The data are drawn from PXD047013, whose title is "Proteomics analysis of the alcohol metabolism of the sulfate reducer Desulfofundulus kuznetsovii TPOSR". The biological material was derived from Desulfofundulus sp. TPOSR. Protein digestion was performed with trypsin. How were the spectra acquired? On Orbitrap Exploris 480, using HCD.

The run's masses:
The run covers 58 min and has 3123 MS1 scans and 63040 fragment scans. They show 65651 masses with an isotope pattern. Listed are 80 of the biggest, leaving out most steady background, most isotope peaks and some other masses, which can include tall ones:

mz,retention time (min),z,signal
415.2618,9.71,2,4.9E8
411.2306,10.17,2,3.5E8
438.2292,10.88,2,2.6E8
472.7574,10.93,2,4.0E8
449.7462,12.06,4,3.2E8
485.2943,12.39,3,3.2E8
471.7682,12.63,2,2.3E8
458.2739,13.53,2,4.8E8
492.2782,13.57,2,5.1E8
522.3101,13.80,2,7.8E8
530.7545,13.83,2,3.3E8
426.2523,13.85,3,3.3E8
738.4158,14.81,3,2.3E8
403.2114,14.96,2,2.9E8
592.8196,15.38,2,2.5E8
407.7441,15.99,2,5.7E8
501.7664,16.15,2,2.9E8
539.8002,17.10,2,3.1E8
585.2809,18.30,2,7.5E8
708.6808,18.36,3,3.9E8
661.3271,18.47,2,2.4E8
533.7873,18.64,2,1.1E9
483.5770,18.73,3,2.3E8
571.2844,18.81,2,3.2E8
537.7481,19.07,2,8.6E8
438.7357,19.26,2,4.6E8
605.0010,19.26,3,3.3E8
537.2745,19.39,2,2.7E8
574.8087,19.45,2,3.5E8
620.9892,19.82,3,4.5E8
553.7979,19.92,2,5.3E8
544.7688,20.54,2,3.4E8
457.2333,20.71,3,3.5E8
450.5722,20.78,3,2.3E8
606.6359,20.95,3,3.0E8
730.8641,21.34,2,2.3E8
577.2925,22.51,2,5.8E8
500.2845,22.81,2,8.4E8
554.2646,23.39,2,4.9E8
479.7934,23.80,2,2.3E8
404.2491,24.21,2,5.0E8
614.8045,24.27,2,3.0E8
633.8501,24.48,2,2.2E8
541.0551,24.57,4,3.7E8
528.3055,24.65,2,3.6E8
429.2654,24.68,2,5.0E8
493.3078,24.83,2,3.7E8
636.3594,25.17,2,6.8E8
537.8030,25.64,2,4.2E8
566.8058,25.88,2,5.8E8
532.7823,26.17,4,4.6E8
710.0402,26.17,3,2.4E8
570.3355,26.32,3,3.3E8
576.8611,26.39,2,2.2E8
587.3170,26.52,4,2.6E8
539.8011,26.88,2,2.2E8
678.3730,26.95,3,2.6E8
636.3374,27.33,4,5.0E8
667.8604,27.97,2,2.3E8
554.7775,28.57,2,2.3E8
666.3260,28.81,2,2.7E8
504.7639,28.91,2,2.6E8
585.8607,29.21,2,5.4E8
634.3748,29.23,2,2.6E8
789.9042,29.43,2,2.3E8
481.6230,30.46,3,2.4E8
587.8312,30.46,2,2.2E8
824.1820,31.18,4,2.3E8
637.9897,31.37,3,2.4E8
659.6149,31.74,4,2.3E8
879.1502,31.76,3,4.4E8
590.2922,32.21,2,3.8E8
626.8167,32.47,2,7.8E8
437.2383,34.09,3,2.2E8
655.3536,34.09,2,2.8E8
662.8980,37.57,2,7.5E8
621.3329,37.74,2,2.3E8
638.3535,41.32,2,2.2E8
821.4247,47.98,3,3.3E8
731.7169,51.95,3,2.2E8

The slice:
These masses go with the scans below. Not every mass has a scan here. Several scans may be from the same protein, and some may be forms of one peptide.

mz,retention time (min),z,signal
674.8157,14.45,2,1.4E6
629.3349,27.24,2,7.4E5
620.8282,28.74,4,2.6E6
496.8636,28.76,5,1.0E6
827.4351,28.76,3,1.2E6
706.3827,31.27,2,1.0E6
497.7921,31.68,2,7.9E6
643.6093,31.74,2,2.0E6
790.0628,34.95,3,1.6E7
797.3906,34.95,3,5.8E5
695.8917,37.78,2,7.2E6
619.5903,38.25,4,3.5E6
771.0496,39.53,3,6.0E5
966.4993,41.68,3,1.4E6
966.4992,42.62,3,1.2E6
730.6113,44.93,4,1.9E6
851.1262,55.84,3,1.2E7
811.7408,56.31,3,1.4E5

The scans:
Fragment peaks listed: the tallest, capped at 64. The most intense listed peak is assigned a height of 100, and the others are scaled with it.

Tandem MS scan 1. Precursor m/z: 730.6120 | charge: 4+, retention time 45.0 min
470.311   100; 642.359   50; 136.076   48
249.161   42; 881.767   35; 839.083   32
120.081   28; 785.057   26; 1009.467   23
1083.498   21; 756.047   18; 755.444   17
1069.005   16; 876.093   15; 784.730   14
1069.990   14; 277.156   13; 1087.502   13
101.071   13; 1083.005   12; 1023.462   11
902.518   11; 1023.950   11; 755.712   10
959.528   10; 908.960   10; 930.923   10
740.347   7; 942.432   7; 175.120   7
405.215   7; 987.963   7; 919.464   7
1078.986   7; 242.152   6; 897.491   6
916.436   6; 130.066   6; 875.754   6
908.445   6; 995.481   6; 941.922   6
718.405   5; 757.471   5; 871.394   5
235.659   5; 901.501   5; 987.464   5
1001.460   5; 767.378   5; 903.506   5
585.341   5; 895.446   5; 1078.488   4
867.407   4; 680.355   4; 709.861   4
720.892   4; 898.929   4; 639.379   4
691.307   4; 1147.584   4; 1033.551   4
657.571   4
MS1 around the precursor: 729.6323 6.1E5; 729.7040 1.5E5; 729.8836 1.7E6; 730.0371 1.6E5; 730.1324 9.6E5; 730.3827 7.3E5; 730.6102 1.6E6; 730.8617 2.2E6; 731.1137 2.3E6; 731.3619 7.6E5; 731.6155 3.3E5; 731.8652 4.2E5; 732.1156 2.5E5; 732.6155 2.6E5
Rank 1: YLQYSPENPLHVPPWTGFIGDPVVR + a calcium ion in place of two protons (+37.947 Da) (site open)
Posterior probability: 0.90
Other candidates: none
Identified fragments: 175.12 y1 | 470.31 y4 | 235.66 y4^2 | 585.34 y5 | 642.36 y6 | 755.44 y7 | 902.52 y8 | 959.53 y9 | 720.89 y13^2 | 755.71 y20^3 | 784.73 y21^3 | 839.08 y22^3 | 881.77 y23^3 | 919.46 y24^3 | 277.16 b2 | 405.22 b3 | 740.35 b12^2 | 1009.47 b17^2 | 1083.01 b18^2 | 249.16 a2 | 242.15 LQ internal | 101.07 imm. Q | 120.08 imm. F | 136.08 imm. Y | 756.05 y20^3+i | 1083.50 b18^2+i

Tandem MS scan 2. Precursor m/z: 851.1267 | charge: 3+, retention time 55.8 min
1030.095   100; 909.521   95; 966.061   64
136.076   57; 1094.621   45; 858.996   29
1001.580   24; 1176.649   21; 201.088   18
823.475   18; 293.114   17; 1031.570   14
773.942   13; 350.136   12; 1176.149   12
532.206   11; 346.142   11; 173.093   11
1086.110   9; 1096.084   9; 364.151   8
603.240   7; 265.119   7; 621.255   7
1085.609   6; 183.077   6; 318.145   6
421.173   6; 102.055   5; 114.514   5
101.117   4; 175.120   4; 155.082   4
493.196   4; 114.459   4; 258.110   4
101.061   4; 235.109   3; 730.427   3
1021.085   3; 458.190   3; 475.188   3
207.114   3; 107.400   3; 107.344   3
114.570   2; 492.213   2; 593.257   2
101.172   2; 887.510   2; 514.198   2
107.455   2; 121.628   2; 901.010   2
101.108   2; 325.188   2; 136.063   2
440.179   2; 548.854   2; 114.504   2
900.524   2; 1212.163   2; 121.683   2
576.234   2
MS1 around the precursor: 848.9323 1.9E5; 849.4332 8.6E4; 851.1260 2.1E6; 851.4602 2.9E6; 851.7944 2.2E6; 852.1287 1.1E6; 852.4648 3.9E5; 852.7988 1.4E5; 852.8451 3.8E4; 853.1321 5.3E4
Rank 1: EAYEGAITAVSYAEILLNQAIRR
Posterior probability: 0.99
Other candidates: none
Identified fragments: 175.12 y1 | 548.85 y9^2 | 730.43 y12^2 | 773.94 y13^2 | 823.48 y14^2 | 859.00 y15^2 | 909.52 y16^2 | 966.06 y17^2 | 1001.58 y18^2 | 1030.10 y19^2 | 1094.62 y20^2 | 1176.15 y21^2 | 201.09 b2 | 364.15 b3 | 493.20 b4 | 621.26 b6 | 901.01 y16-NH3^2 | 1021.09 y19-H2O^2 | 1085.61 y20-H2O^2 | 183.08 b2-H2O | 346.14 b3-H2O | 475.19 b4-H2O | 532.21 b5-H2O | 603.24 b6-H2O | 102.06 a1 | 173.09 a2 | 593.26 a6 | 207.11 AY-CO internal | 235.11 AY internal | 258.11 EGA internal | 265.12 YE-CO internal | 293.11 YE internal | 350.14 YEG internal | 421.17 AYEG internal | 136.08 imm. Y | 1086.11 y20-H2O^2+i | 1176.65 y21^2+i

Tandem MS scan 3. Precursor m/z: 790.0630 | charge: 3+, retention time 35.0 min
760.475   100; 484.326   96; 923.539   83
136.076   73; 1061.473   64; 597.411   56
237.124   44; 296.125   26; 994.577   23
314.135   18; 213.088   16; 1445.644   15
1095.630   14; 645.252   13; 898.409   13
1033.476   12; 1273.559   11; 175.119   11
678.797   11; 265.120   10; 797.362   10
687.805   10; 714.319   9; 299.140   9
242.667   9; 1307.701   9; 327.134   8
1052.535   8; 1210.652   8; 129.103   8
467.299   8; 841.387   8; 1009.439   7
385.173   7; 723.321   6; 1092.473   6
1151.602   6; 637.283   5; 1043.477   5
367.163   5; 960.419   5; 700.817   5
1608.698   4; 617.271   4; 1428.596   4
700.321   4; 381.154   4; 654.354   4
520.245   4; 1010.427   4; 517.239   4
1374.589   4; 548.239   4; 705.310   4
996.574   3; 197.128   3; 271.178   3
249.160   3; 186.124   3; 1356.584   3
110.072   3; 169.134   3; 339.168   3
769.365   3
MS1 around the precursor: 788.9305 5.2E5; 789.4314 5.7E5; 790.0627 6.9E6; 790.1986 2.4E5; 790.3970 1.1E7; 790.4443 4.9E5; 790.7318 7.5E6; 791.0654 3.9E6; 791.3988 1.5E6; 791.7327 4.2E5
Rank 1: TYGADHPVGYPDTAYYLPVIR
Posterior probability: 0.99
Other candidates: none
Identified fragments: 175.12 y1 | 484.33 y4 | 242.67 y4^2 | 597.41 y5 | 760.48 y6 | 923.54 y7 | 994.58 y8 | 1095.63 y9 | 1210.65 y10 | 1307.70 y11 | 654.35 y11^2 | 1052.54 y19^2 | 265.12 b2 | 841.39 b8 | 898.41 b9 | 1061.47 b10 | 1273.56 b12 | 637.28 b12^2 | 1374.59 b13 | 687.81 b13^2 | 1445.64 b14 | 723.32 b14^2 | 1608.70 b15 | 271.18 y2-NH3 | 467.30 y4-NH3 | 1356.58 b13-H2O | 678.80 b13-H2O^2 | 714.32 b14-H2O^2 | 237.12 a2 | 1033.48 a10 | 169.13 PV-CO internal | 197.13 PV internal | 213.09 PD internal | 296.13 PDT-H2O internal | 299.14 YY-CO internal | 314.14 PDT internal | 327.13 YY internal | 381.15 GADH internal | 385.17 PDTA internal | 548.24 PDTAY internal | 110.07 imm. H | 136.08 imm. Y

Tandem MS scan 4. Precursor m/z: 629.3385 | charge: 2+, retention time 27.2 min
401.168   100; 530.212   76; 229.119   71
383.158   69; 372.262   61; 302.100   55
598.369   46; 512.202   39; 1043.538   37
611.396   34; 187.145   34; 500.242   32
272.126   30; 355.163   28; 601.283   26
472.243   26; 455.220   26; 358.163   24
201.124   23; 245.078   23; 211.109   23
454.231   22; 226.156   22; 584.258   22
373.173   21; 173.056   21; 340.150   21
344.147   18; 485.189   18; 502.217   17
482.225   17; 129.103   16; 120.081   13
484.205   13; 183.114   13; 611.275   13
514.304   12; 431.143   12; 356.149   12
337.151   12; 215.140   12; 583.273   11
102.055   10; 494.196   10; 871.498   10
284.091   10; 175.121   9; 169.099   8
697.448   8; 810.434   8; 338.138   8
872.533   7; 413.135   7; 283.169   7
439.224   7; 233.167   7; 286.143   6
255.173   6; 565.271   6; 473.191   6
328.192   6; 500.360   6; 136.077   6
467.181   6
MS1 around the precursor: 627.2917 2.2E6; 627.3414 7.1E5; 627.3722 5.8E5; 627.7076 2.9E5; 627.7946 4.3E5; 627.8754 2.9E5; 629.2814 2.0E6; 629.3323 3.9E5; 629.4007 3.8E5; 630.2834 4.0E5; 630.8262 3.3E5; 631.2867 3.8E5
Rank 1: TLGDC[Propionamide]VPVLNR
Posterior probability: 0.90
Other candidates: none
Identified fragments: 175.12 y1 | 598.37 y5 | 697.45 y6 | 871.50 y7 | 1043.54 y9 | 215.14 b2 | 187.15 a2

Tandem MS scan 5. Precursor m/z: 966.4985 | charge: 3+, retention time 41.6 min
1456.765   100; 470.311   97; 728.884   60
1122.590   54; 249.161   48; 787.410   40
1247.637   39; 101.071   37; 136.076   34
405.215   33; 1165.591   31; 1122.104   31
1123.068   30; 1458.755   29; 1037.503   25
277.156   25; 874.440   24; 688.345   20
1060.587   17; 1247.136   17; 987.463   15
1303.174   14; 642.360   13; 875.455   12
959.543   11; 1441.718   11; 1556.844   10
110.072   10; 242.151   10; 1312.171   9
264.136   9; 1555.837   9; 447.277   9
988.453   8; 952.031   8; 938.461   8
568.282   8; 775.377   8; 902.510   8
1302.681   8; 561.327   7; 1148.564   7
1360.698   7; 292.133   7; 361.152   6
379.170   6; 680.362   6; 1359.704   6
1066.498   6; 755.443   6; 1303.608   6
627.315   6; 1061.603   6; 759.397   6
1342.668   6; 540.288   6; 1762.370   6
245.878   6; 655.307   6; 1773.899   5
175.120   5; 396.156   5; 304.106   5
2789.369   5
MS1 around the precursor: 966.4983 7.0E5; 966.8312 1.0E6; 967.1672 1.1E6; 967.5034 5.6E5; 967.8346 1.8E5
Compared with scan 1, this peptide measures about 21.95 Da lighter. Shared peaks include scan 1's b2, b3, y1, y4, y6, y7, y8 and y9.
Rank 1: YLQYSPENPLHVPPW[Oxidation]TGFIGDPVVR
Posterior probability: 0.50
Other candidates: YLQYSPENPLHVPP[Oxidation]WTGFIGDPVVR (confidence 0.20)
Positional isomers that this scan does not fully resolve.
Identified fragments (best match): 175.12 y1 | 470.31 y4 | 642.36 y6 | 755.44 y7 | 902.51 y8 | 959.54 y9 | 1060.59 y10 | 1359.70 y12 | 680.36 y12^2 | 1456.77 y13 | 728.88 y13^2 | 1555.84 y14 | 952.03 y17^2 | 1122.10 y20^2 | 1165.59 y21^2 | 1247.14 y22^2 | 277.16 b2 | 405.22 b3 | 568.28 b4 | 655.31 b5 | 1342.67 b11 | 1441.72 b12 | 1148.56 b20-NH3^2 | 249.16 a2 | 540.29 a4 | 627.32 a5 | 242.15 LQ internal | 264.14 QY-CO internal | 292.13 QY internal | 361.15 W[Oxidation]TG internal | 447.28 PLHV internal | 688.35 PENPLH internal | 101.07 imm. Q | 110.07 imm. H | 136.08 imm. Y | 1247.64 y22^2+i | 1360.70 y12+i | 1556.84 y14+i

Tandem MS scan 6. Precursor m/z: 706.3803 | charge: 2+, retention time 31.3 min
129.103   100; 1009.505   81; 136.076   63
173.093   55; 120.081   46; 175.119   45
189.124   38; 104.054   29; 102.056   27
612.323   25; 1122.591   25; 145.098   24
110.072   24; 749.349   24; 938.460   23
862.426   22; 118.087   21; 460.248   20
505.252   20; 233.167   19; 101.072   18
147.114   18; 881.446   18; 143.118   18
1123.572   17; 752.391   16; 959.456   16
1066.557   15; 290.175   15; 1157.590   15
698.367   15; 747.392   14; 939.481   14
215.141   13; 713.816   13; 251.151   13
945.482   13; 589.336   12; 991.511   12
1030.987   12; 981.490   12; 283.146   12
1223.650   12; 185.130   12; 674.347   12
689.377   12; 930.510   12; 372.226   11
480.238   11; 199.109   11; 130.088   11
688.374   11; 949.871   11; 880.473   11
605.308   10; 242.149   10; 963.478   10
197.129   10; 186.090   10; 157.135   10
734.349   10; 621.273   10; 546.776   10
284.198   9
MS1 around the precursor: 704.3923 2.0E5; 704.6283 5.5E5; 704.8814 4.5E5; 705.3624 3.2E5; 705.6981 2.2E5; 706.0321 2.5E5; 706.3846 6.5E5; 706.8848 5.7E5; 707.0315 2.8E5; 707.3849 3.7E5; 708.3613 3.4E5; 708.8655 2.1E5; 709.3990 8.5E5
Rank 1: LFKEAYEGAITAV
Posterior probability: 0.99
Other candidates: none
Identified fragments: 118.09 y1 | 189.12 y2 | 290.18 y3 | 589.34 b5 | 752.39 b6 | 881.45 b7 | 938.46 b8 | 1009.51 b9 | 505.25 b9^2 | 1122.59 b10 | 1223.65 b11 | 612.32 b11^2 | 372.23 b3-NH3 | 991.51 b9-H2O | 233.17 a2 | 242.15 GAI internal | 102.06 imm. E | 120.08 imm. F | 136.08 imm. Y

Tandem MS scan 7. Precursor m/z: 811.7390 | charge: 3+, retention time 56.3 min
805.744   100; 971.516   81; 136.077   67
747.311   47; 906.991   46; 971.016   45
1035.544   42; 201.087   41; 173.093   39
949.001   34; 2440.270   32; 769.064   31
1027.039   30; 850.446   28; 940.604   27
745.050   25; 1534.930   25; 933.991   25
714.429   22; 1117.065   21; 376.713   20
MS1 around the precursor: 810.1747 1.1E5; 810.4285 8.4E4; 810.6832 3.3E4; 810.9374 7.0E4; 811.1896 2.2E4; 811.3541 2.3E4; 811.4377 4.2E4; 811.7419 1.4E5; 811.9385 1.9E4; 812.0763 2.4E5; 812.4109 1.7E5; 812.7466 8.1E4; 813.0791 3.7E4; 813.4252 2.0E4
Rank 1: EAYEGAITAVSYAEILLNQAIR plus a calcium ion in place of two protons (+37.947 Da), site not determined
Posterior probability: 0.40
Other candidates: none
Identified fragments: 714.43 y6 | 940.60 y8 | 850.45 y15^2 | 906.99 y16^2 | 971.02 y18^2 | 1035.54 y19^2 | 1117.07 y20^2 | 745.05 y20^3 | 201.09 b2 | 933.99 y17-NH3^2 | 1027.04 y19-NH3^2 | 173.09 a2 | 805.74 precursor-H2O^3 | 136.08 imm. Y | 971.52 y18^2+i

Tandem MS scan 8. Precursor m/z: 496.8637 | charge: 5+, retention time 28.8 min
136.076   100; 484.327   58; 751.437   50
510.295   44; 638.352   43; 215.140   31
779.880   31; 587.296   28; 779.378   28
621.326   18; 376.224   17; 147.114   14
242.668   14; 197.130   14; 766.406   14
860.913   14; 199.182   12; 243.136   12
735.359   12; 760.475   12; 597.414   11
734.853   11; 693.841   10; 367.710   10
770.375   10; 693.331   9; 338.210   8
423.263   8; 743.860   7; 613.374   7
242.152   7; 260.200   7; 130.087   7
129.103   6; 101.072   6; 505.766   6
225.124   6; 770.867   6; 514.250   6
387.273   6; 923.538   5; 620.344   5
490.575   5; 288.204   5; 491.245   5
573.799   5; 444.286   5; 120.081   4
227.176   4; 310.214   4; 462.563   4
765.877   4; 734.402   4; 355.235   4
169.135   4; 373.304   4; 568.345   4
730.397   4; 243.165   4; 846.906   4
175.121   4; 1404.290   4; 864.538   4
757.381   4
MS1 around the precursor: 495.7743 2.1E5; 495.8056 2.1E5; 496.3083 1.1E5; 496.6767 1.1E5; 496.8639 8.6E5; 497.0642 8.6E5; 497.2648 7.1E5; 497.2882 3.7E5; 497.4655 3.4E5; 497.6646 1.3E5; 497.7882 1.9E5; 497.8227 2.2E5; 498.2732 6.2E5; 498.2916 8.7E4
Rank 1: RYGKDHPVGYPDTAYYLPVIR
Posterior probability: 0.99
Other candidates: none
Identified fragments: 175.12 y1 | 288.20 y2 | 387.27 y3 | 484.33 y4 | 242.67 y4^2 | 597.41 y5 | 760.48 y6 | 923.54 y7 | 757.38 b6 | 505.77 b9^2 | 587.30 b10^2 | 693.33 b12^2 | 462.56 b12^3 | 743.86 b13^2 | 779.38 b14^2 | 860.91 b15^2 | 734.85 b13-H2O^2 | 770.38 b14-H2O^2 | 770.87 b14-NH3^2 | 169.14 PV-CO internal | 197.13 PV internal | 310.21 LPV internal | 136.08 imm. Y | 735.36 b13-H2O^2+i | 779.88 b14^2+i

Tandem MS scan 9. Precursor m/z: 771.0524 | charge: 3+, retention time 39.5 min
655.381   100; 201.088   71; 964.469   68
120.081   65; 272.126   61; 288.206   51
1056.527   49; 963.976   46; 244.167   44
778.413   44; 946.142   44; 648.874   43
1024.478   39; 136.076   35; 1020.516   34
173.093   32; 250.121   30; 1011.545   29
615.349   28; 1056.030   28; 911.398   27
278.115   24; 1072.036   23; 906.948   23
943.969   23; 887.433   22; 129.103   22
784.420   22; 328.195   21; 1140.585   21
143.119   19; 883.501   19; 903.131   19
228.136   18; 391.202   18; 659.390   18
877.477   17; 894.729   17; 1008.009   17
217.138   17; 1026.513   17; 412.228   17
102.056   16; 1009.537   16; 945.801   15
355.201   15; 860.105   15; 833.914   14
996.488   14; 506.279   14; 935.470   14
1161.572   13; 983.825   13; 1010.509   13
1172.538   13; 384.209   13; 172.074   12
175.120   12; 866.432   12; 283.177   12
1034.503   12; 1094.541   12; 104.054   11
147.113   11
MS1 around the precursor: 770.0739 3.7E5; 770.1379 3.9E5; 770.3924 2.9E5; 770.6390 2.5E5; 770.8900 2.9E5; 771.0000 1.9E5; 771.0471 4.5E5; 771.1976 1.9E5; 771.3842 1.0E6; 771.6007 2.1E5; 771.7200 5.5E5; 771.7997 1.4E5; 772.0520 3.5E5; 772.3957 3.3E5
Rank 1: AEAINFDQIFEGAVEPGKEPK plus a sodium ion in place of a proton (+21.982 Da), site not determined
Posterior probability: 0.90
Other candidates: none
Identified fragments: 147.11 y1 | 244.17 y2 | 655.38 y6 | 328.20 y6^2 | 784.42 y7 | 883.50 y8 | 1011.55 y10 | 506.28 y10^2 | 1140.59 y11 | 906.95 y16^2 | 963.98 y17^2 | 1020.52 y18^2 | 1056.03 y19^2 | 201.09 b2 | 272.13 b3 | 911.40 b8 | 1024.48 b9 | 1034.50 b19^2 | 129.10 y1-H2O | 355.20 y3-H2O | 384.21 y7-NH3^2 | 173.09 a2 | 996.49 a9 | 228.14 IN internal | 283.18 PGK internal | 102.06 imm. E | 120.08 imm. F | 1056.53 y19^2+i

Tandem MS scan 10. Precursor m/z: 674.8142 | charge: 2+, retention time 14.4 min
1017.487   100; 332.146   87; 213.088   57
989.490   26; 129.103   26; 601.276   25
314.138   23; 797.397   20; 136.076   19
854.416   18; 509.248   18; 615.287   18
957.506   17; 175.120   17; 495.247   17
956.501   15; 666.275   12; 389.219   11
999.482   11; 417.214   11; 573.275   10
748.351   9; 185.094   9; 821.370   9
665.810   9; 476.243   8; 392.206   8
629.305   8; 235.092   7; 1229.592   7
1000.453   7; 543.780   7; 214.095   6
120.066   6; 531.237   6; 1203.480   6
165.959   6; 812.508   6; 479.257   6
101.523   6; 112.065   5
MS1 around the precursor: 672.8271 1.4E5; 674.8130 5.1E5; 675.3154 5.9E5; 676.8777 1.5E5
Rank 1: YGKDHPVGYPDT
Posterior probability: 0.99
Other candidates: none
Identified fragments: 120.07 y1 | 235.09 y2 | 332.15 y3 | 748.35 y7 | 1000.45 y9 | 601.28 b5 | 797.40 b7 | 854.42 b8 | 1017.49 b9 | 509.25 b9^2 | 615.29 b11^2 | 314.14 y3-H2O | 999.48 b9-H2O | 989.49 a9 | 665.81 precursor-H2O^2 | 185.09 PD-CO internal | 213.09 PD internal | 417.21 PVGY internal | 136.08 imm. Y

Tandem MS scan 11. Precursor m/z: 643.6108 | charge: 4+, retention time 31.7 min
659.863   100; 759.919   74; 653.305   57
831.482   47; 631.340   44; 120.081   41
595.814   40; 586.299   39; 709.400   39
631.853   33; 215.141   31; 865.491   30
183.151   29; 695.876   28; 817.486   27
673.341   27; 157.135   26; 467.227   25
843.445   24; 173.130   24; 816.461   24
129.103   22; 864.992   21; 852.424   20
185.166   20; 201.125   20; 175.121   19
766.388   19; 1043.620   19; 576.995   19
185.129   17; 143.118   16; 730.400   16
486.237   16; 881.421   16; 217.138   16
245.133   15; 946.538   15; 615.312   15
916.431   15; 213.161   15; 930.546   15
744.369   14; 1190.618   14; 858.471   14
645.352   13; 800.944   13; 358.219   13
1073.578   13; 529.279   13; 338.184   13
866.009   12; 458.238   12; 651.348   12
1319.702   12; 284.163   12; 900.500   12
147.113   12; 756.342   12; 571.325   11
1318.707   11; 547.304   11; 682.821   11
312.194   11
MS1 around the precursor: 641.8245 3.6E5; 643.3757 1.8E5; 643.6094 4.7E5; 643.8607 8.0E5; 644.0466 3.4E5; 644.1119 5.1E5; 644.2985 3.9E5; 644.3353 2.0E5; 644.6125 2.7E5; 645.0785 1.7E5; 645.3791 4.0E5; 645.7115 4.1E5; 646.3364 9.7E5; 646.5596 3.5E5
Rank 1: ITAIDIDVPITVGPAFEGESIRKK selected as M+2
Posterior probability: 0.90
Other candidates: none
Identified fragments: 147.11 y1 | 817.49 y7 | 946.54 y8 | 547.30 y9^2 | 631.34 y11^2 | 1318.71 y12 | 659.86 y12^2 | 709.40 y13^2 | 759.92 y14^2 | 816.46 y15^2 | 864.99 y16^2 | 577.00 y16^3 | 215.14 b2 | 129.10 y1-H2O | 651.35 y12-NH3^2 | 312.19 PIT internal | 120.08 imm. F | 865.49 y16^2+i | 1319.70 y12+i

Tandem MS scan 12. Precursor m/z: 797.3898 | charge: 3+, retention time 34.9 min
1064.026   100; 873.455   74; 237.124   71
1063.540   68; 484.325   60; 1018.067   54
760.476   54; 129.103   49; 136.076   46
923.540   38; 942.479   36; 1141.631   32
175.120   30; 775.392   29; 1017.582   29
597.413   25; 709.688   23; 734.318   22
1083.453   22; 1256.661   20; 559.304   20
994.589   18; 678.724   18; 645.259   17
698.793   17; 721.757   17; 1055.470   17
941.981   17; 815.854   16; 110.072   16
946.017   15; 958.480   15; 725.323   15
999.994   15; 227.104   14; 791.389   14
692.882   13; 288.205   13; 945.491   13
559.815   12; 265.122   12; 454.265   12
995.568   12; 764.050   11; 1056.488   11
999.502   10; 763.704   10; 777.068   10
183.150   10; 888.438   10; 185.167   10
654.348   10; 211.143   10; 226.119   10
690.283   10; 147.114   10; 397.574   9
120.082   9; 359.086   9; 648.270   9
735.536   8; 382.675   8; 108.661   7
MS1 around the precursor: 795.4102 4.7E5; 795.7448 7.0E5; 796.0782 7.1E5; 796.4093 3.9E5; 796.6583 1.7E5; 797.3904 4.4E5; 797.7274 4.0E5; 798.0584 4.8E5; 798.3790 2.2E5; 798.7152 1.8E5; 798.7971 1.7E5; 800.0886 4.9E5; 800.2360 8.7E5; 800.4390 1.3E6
Rank 1: none found

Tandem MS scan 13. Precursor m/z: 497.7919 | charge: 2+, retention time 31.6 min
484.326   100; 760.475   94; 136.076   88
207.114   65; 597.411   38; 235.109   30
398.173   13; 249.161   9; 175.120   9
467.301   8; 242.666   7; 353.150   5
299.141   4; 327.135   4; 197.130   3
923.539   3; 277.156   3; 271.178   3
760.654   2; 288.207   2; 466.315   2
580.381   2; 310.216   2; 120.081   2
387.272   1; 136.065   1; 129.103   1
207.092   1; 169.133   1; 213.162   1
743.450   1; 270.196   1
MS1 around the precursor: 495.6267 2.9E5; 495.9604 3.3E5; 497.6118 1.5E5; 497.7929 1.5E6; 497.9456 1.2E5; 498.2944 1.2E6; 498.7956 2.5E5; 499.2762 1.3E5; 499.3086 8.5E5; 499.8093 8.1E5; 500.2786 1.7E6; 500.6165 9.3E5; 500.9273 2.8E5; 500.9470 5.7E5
Against scan 3, the neutral mass is about 1373.60 Da lighter. Shared peaks include scan 3's y1, y4, y4^2, y5, y6 and y7.
Rank 1: AYYLPVIR
Posterior probability: 0.99
Other candidates: none
Identified fragments: 175.12 y1 | 288.21 y2 | 387.27 y3 | 484.33 y4 | 242.67 y4^2 | 597.41 y5 | 760.48 y6 | 923.54 y7 | 235.11 b2 | 398.17 b3 | 270.20 y2-H2O | 271.18 y2-NH3 | 466.32 y4-H2O | 467.30 y4-NH3 | 580.38 y5-NH3 | 743.45 y6-NH3 | 207.11 a2 | 169.13 PV-CO internal | 197.13 PV internal | 213.16 VI internal | 249.16 YL-CO internal | 277.16 YL internal | 299.14 YY-CO internal | 310.22 LPV internal | 327.14 YY internal | 136.08 imm. Y

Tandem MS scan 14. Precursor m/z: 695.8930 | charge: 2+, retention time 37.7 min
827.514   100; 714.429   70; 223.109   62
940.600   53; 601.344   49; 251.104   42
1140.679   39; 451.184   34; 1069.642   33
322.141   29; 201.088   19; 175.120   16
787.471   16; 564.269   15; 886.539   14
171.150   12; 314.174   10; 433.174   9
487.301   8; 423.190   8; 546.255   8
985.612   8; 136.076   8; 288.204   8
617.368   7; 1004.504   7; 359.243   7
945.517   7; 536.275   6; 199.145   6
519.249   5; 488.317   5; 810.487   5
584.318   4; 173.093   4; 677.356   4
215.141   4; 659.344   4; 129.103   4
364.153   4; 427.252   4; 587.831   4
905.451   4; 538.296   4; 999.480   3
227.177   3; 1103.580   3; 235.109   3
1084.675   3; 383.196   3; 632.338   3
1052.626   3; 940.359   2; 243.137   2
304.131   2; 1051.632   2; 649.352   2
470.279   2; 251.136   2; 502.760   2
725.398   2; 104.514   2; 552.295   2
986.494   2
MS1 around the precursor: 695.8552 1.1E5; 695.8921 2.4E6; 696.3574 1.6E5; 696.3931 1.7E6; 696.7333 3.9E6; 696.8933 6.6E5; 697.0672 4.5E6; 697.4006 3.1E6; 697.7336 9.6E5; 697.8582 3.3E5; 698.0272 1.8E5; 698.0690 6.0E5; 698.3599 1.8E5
Rank 1: SYAEILLNQAIR
Posterior probability: 0.99
Other candidates: none
Identified fragments: 175.12 y1 | 288.20 y2 | 359.24 y3 | 487.30 y4 | 601.34 y5 | 714.43 y6 | 827.51 y7 | 940.60 y8 | 1069.64 y9 | 1140.68 y10 | 251.10 b2 | 322.14 b3 | 451.18 b4 | 564.27 b5 | 677.36 b6 | 1103.58 b10 | 470.28 y4-NH3 | 584.32 y5-NH3 | 810.49 y7-NH3 | 1051.63 y9-H2O | 304.13 b3-H2O | 433.17 b4-H2O | 546.26 b5-H2O | 659.34 b6-H2O | 223.11 a2 | 423.19 a4 | 536.28 a5 | 173.09 AE-CO internal | 201.09 AE internal | 215.14 EI-CO internal | 227.18 IL internal | 235.11 YA internal | 243.14 EI internal | 314.17 AEI internal | 364.15 YAE internal | 136.08 imm. Y

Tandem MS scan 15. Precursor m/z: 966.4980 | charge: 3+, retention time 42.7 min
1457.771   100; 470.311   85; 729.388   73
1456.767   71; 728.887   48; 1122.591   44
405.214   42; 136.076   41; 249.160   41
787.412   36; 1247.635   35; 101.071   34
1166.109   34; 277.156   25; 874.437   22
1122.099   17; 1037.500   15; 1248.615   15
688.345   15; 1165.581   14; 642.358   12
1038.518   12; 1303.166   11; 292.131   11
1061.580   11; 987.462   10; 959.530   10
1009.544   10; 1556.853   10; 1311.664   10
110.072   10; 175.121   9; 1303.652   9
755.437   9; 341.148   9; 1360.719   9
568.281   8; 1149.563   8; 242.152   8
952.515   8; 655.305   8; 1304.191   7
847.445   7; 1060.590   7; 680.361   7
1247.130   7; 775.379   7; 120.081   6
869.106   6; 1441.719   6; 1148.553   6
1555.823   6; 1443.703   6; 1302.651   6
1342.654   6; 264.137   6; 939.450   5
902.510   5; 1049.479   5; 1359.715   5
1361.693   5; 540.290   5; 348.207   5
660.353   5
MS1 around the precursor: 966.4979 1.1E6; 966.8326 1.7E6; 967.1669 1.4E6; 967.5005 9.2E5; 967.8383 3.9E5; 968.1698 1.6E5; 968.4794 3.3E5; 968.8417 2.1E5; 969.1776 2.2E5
Against scan 1, the neutral mass is about 21.95 Da lighter. Shared peaks include that scan's b2, b3, y1, y4, y6, y7, y8 and y9.
Rank 1: YLQYSPENPLHVPPW[Oxidation]TGFIGDPVVR
Posterior probability: 0.50
Other candidates: YLQYSPENPLHVPP[Oxidation]WTGFIGDPVVR (confidence 0.20)
Positional isomers that this scan does not fully resolve.
Identified fragments (best match): 175.12 y1 | 470.31 y4 | 642.36 y6 | 755.44 y7 | 902.51 y8 | 959.53 y9 | 1060.59 y10 | 1359.72 y12 | 680.36 y12^2 | 1456.77 y13 | 728.89 y13^2 | 1555.82 y14 | 1122.10 y20^2 | 1165.58 y21^2 | 1247.13 y22^2 | 277.16 b2 | 405.21 b3 | 568.28 b4 | 655.31 b5 | 1342.65 b11 | 1441.72 b12 | 1302.65 y23-NH3^2 | 1148.55 b20-NH3^2 | 1303.65 b23-H2O^2 | 249.16 a2 | 242.15 LQ internal | 264.14 QY-CO internal | 292.13 QY internal | 341.15 PEN internal | 348.21 PLH internal | 688.35 PENPLH internal | 101.07 imm. Q | 110.07 imm. H | 120.08 imm. F | 136.08 imm. Y | 729.39 y13^2+i | 1122.59 y20^2+i | 1457.77 y13+i

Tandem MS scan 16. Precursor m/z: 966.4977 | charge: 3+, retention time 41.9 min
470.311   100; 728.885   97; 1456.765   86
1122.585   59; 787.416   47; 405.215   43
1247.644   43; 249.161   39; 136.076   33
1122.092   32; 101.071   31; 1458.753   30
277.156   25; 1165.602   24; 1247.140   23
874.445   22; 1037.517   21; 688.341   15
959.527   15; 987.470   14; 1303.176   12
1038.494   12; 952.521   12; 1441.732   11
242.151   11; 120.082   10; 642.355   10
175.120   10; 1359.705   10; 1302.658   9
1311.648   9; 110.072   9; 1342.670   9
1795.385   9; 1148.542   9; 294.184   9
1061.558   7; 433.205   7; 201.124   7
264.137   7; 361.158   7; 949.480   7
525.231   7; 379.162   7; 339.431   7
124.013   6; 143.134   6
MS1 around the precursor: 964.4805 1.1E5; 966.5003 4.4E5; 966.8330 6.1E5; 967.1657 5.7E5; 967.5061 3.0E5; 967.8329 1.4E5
Rank 1: YLQYSPENPLHVPPW[Oxidation]TGFIGDPVVR
Posterior probability: 0.25
Other candidates: YLQYSPENPLHVPP[Oxidation]WTGFIGDPVVR (confidence 0.10)
Positional isomers that this scan does not fully resolve.
Identified fragments (best match): 175.12 y1 | 470.31 y4 | 642.36 y6 | 959.53 y9 | 1359.71 y12 | 1456.77 y13 | 728.89 y13^2 | 1122.09 y20^2 | 1165.60 y21^2 | 1247.14 y22^2 | 874.45 y23^3 | 277.16 b2 | 405.22 b3 | 1441.73 b12 | 1342.67 y12-NH3 | 1302.66 y23-NH3^2 | 249.16 a2 | 242.15 LQ internal | 294.18 VPP internal | 379.16 QYS internal | 688.34 PENPLH internal | 101.07 imm. Q | 110.07 imm. H | 120.08 imm. F | 136.08 imm. Y | 1122.59 y20^2+i | 1247.64 y22^2+i

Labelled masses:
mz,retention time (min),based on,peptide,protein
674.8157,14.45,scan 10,YGKDHPVGYPDT,CO-methylating acetyl-CoA synthase (A0A1M6DN89)
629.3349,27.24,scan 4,TLGDC[Propionamide]VPVLNR,CO-methylating acetyl-CoA synthase (A0A1M6DN89)
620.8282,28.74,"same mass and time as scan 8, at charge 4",RYGKDHPVGYPDTAYYLPVIR,CO-methylating acetyl-CoA synthase (A0A1M6DN89)
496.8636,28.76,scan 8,RYGKDHPVGYPDTAYYLPVIR,CO-methylating acetyl-CoA synthase (A0A1M6DN89)
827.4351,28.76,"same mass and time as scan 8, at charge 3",RYGKDHPVGYPDTAYYLPVIR,CO-methylating acetyl-CoA synthase (A0A1M6DN89)
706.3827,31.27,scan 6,LFKEAYEGAITAV,CO-methylating acetyl-CoA synthase (A0A1M6DN89)
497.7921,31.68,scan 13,AYYLPVIR,CO-methylating acetyl-CoA synthase (A0A1M6DN89)
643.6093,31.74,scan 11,ITAIDIDVPITVGPAFEGESIRKK selected as M+2,a variant or close relative of CO-methylating acetyl-CoA synthase (A0A1M6DN89)
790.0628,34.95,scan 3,TYGADHPVGYPDTAYYLPVIR,a variant or close relative of CO-methylating acetyl-CoA synthase (A0A1M6DN89)
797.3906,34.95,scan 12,unlabelled,-
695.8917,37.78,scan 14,SYAEILLNQAIR,CO-methylating acetyl-CoA synthase (A0A1M6DN89)
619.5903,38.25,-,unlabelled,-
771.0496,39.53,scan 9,AEAINFDQIFEGAVEPGKEPK with a sodium ion in place of a proton (+21.982 Da); the site is not settled,CO-methylating acetyl-CoA synthase (A0A1M6DN89)
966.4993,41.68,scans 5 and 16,YLQYSPENPLHVPPW[Oxidation]TGFIGDPVVR (uncertain),"CO-methylating acetyl-CoA synthase (A0A1M6DN89), if the peptide is right"
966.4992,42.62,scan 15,YLQYSPENPLHVPPW[Oxidation]TGFIGDPVVR (uncertain),"CO-methylating acetyl-CoA synthase (A0A1M6DN89), if the peptide is right"
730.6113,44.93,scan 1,YLQYSPENPLHVPPWTGFIGDPVVR with a calcium ion in place of two protons (+37.947 Da); the site is not settled,CO-methylating acetyl-CoA synthase (A0A1M6DN89)
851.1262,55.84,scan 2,EAYEGAITAVSYAEILLNQAIRR,CO-methylating acetyl-CoA synthase (A0A1M6DN89)
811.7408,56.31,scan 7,EAYEGAITAVSYAEILLNQAIR + a calcium ion in place of two protons (+37.947 Da) (site open) (only a guess),"CO-methylating acetyl-CoA synthase (A0A1M6DN89), if the peptide is right"

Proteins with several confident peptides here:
- Scans 1, 2, 3, 4, 6, 8, 9, 10, 11, 13 and 14: 11 peptides of CO-methylating acetyl-CoA synthase (SAMN02745219_00980, A0A1M6DN89, Desulfofundulus thermosubterraneus) or of its close relatives. Scans 5, 7, 15 and 16 may belong here too.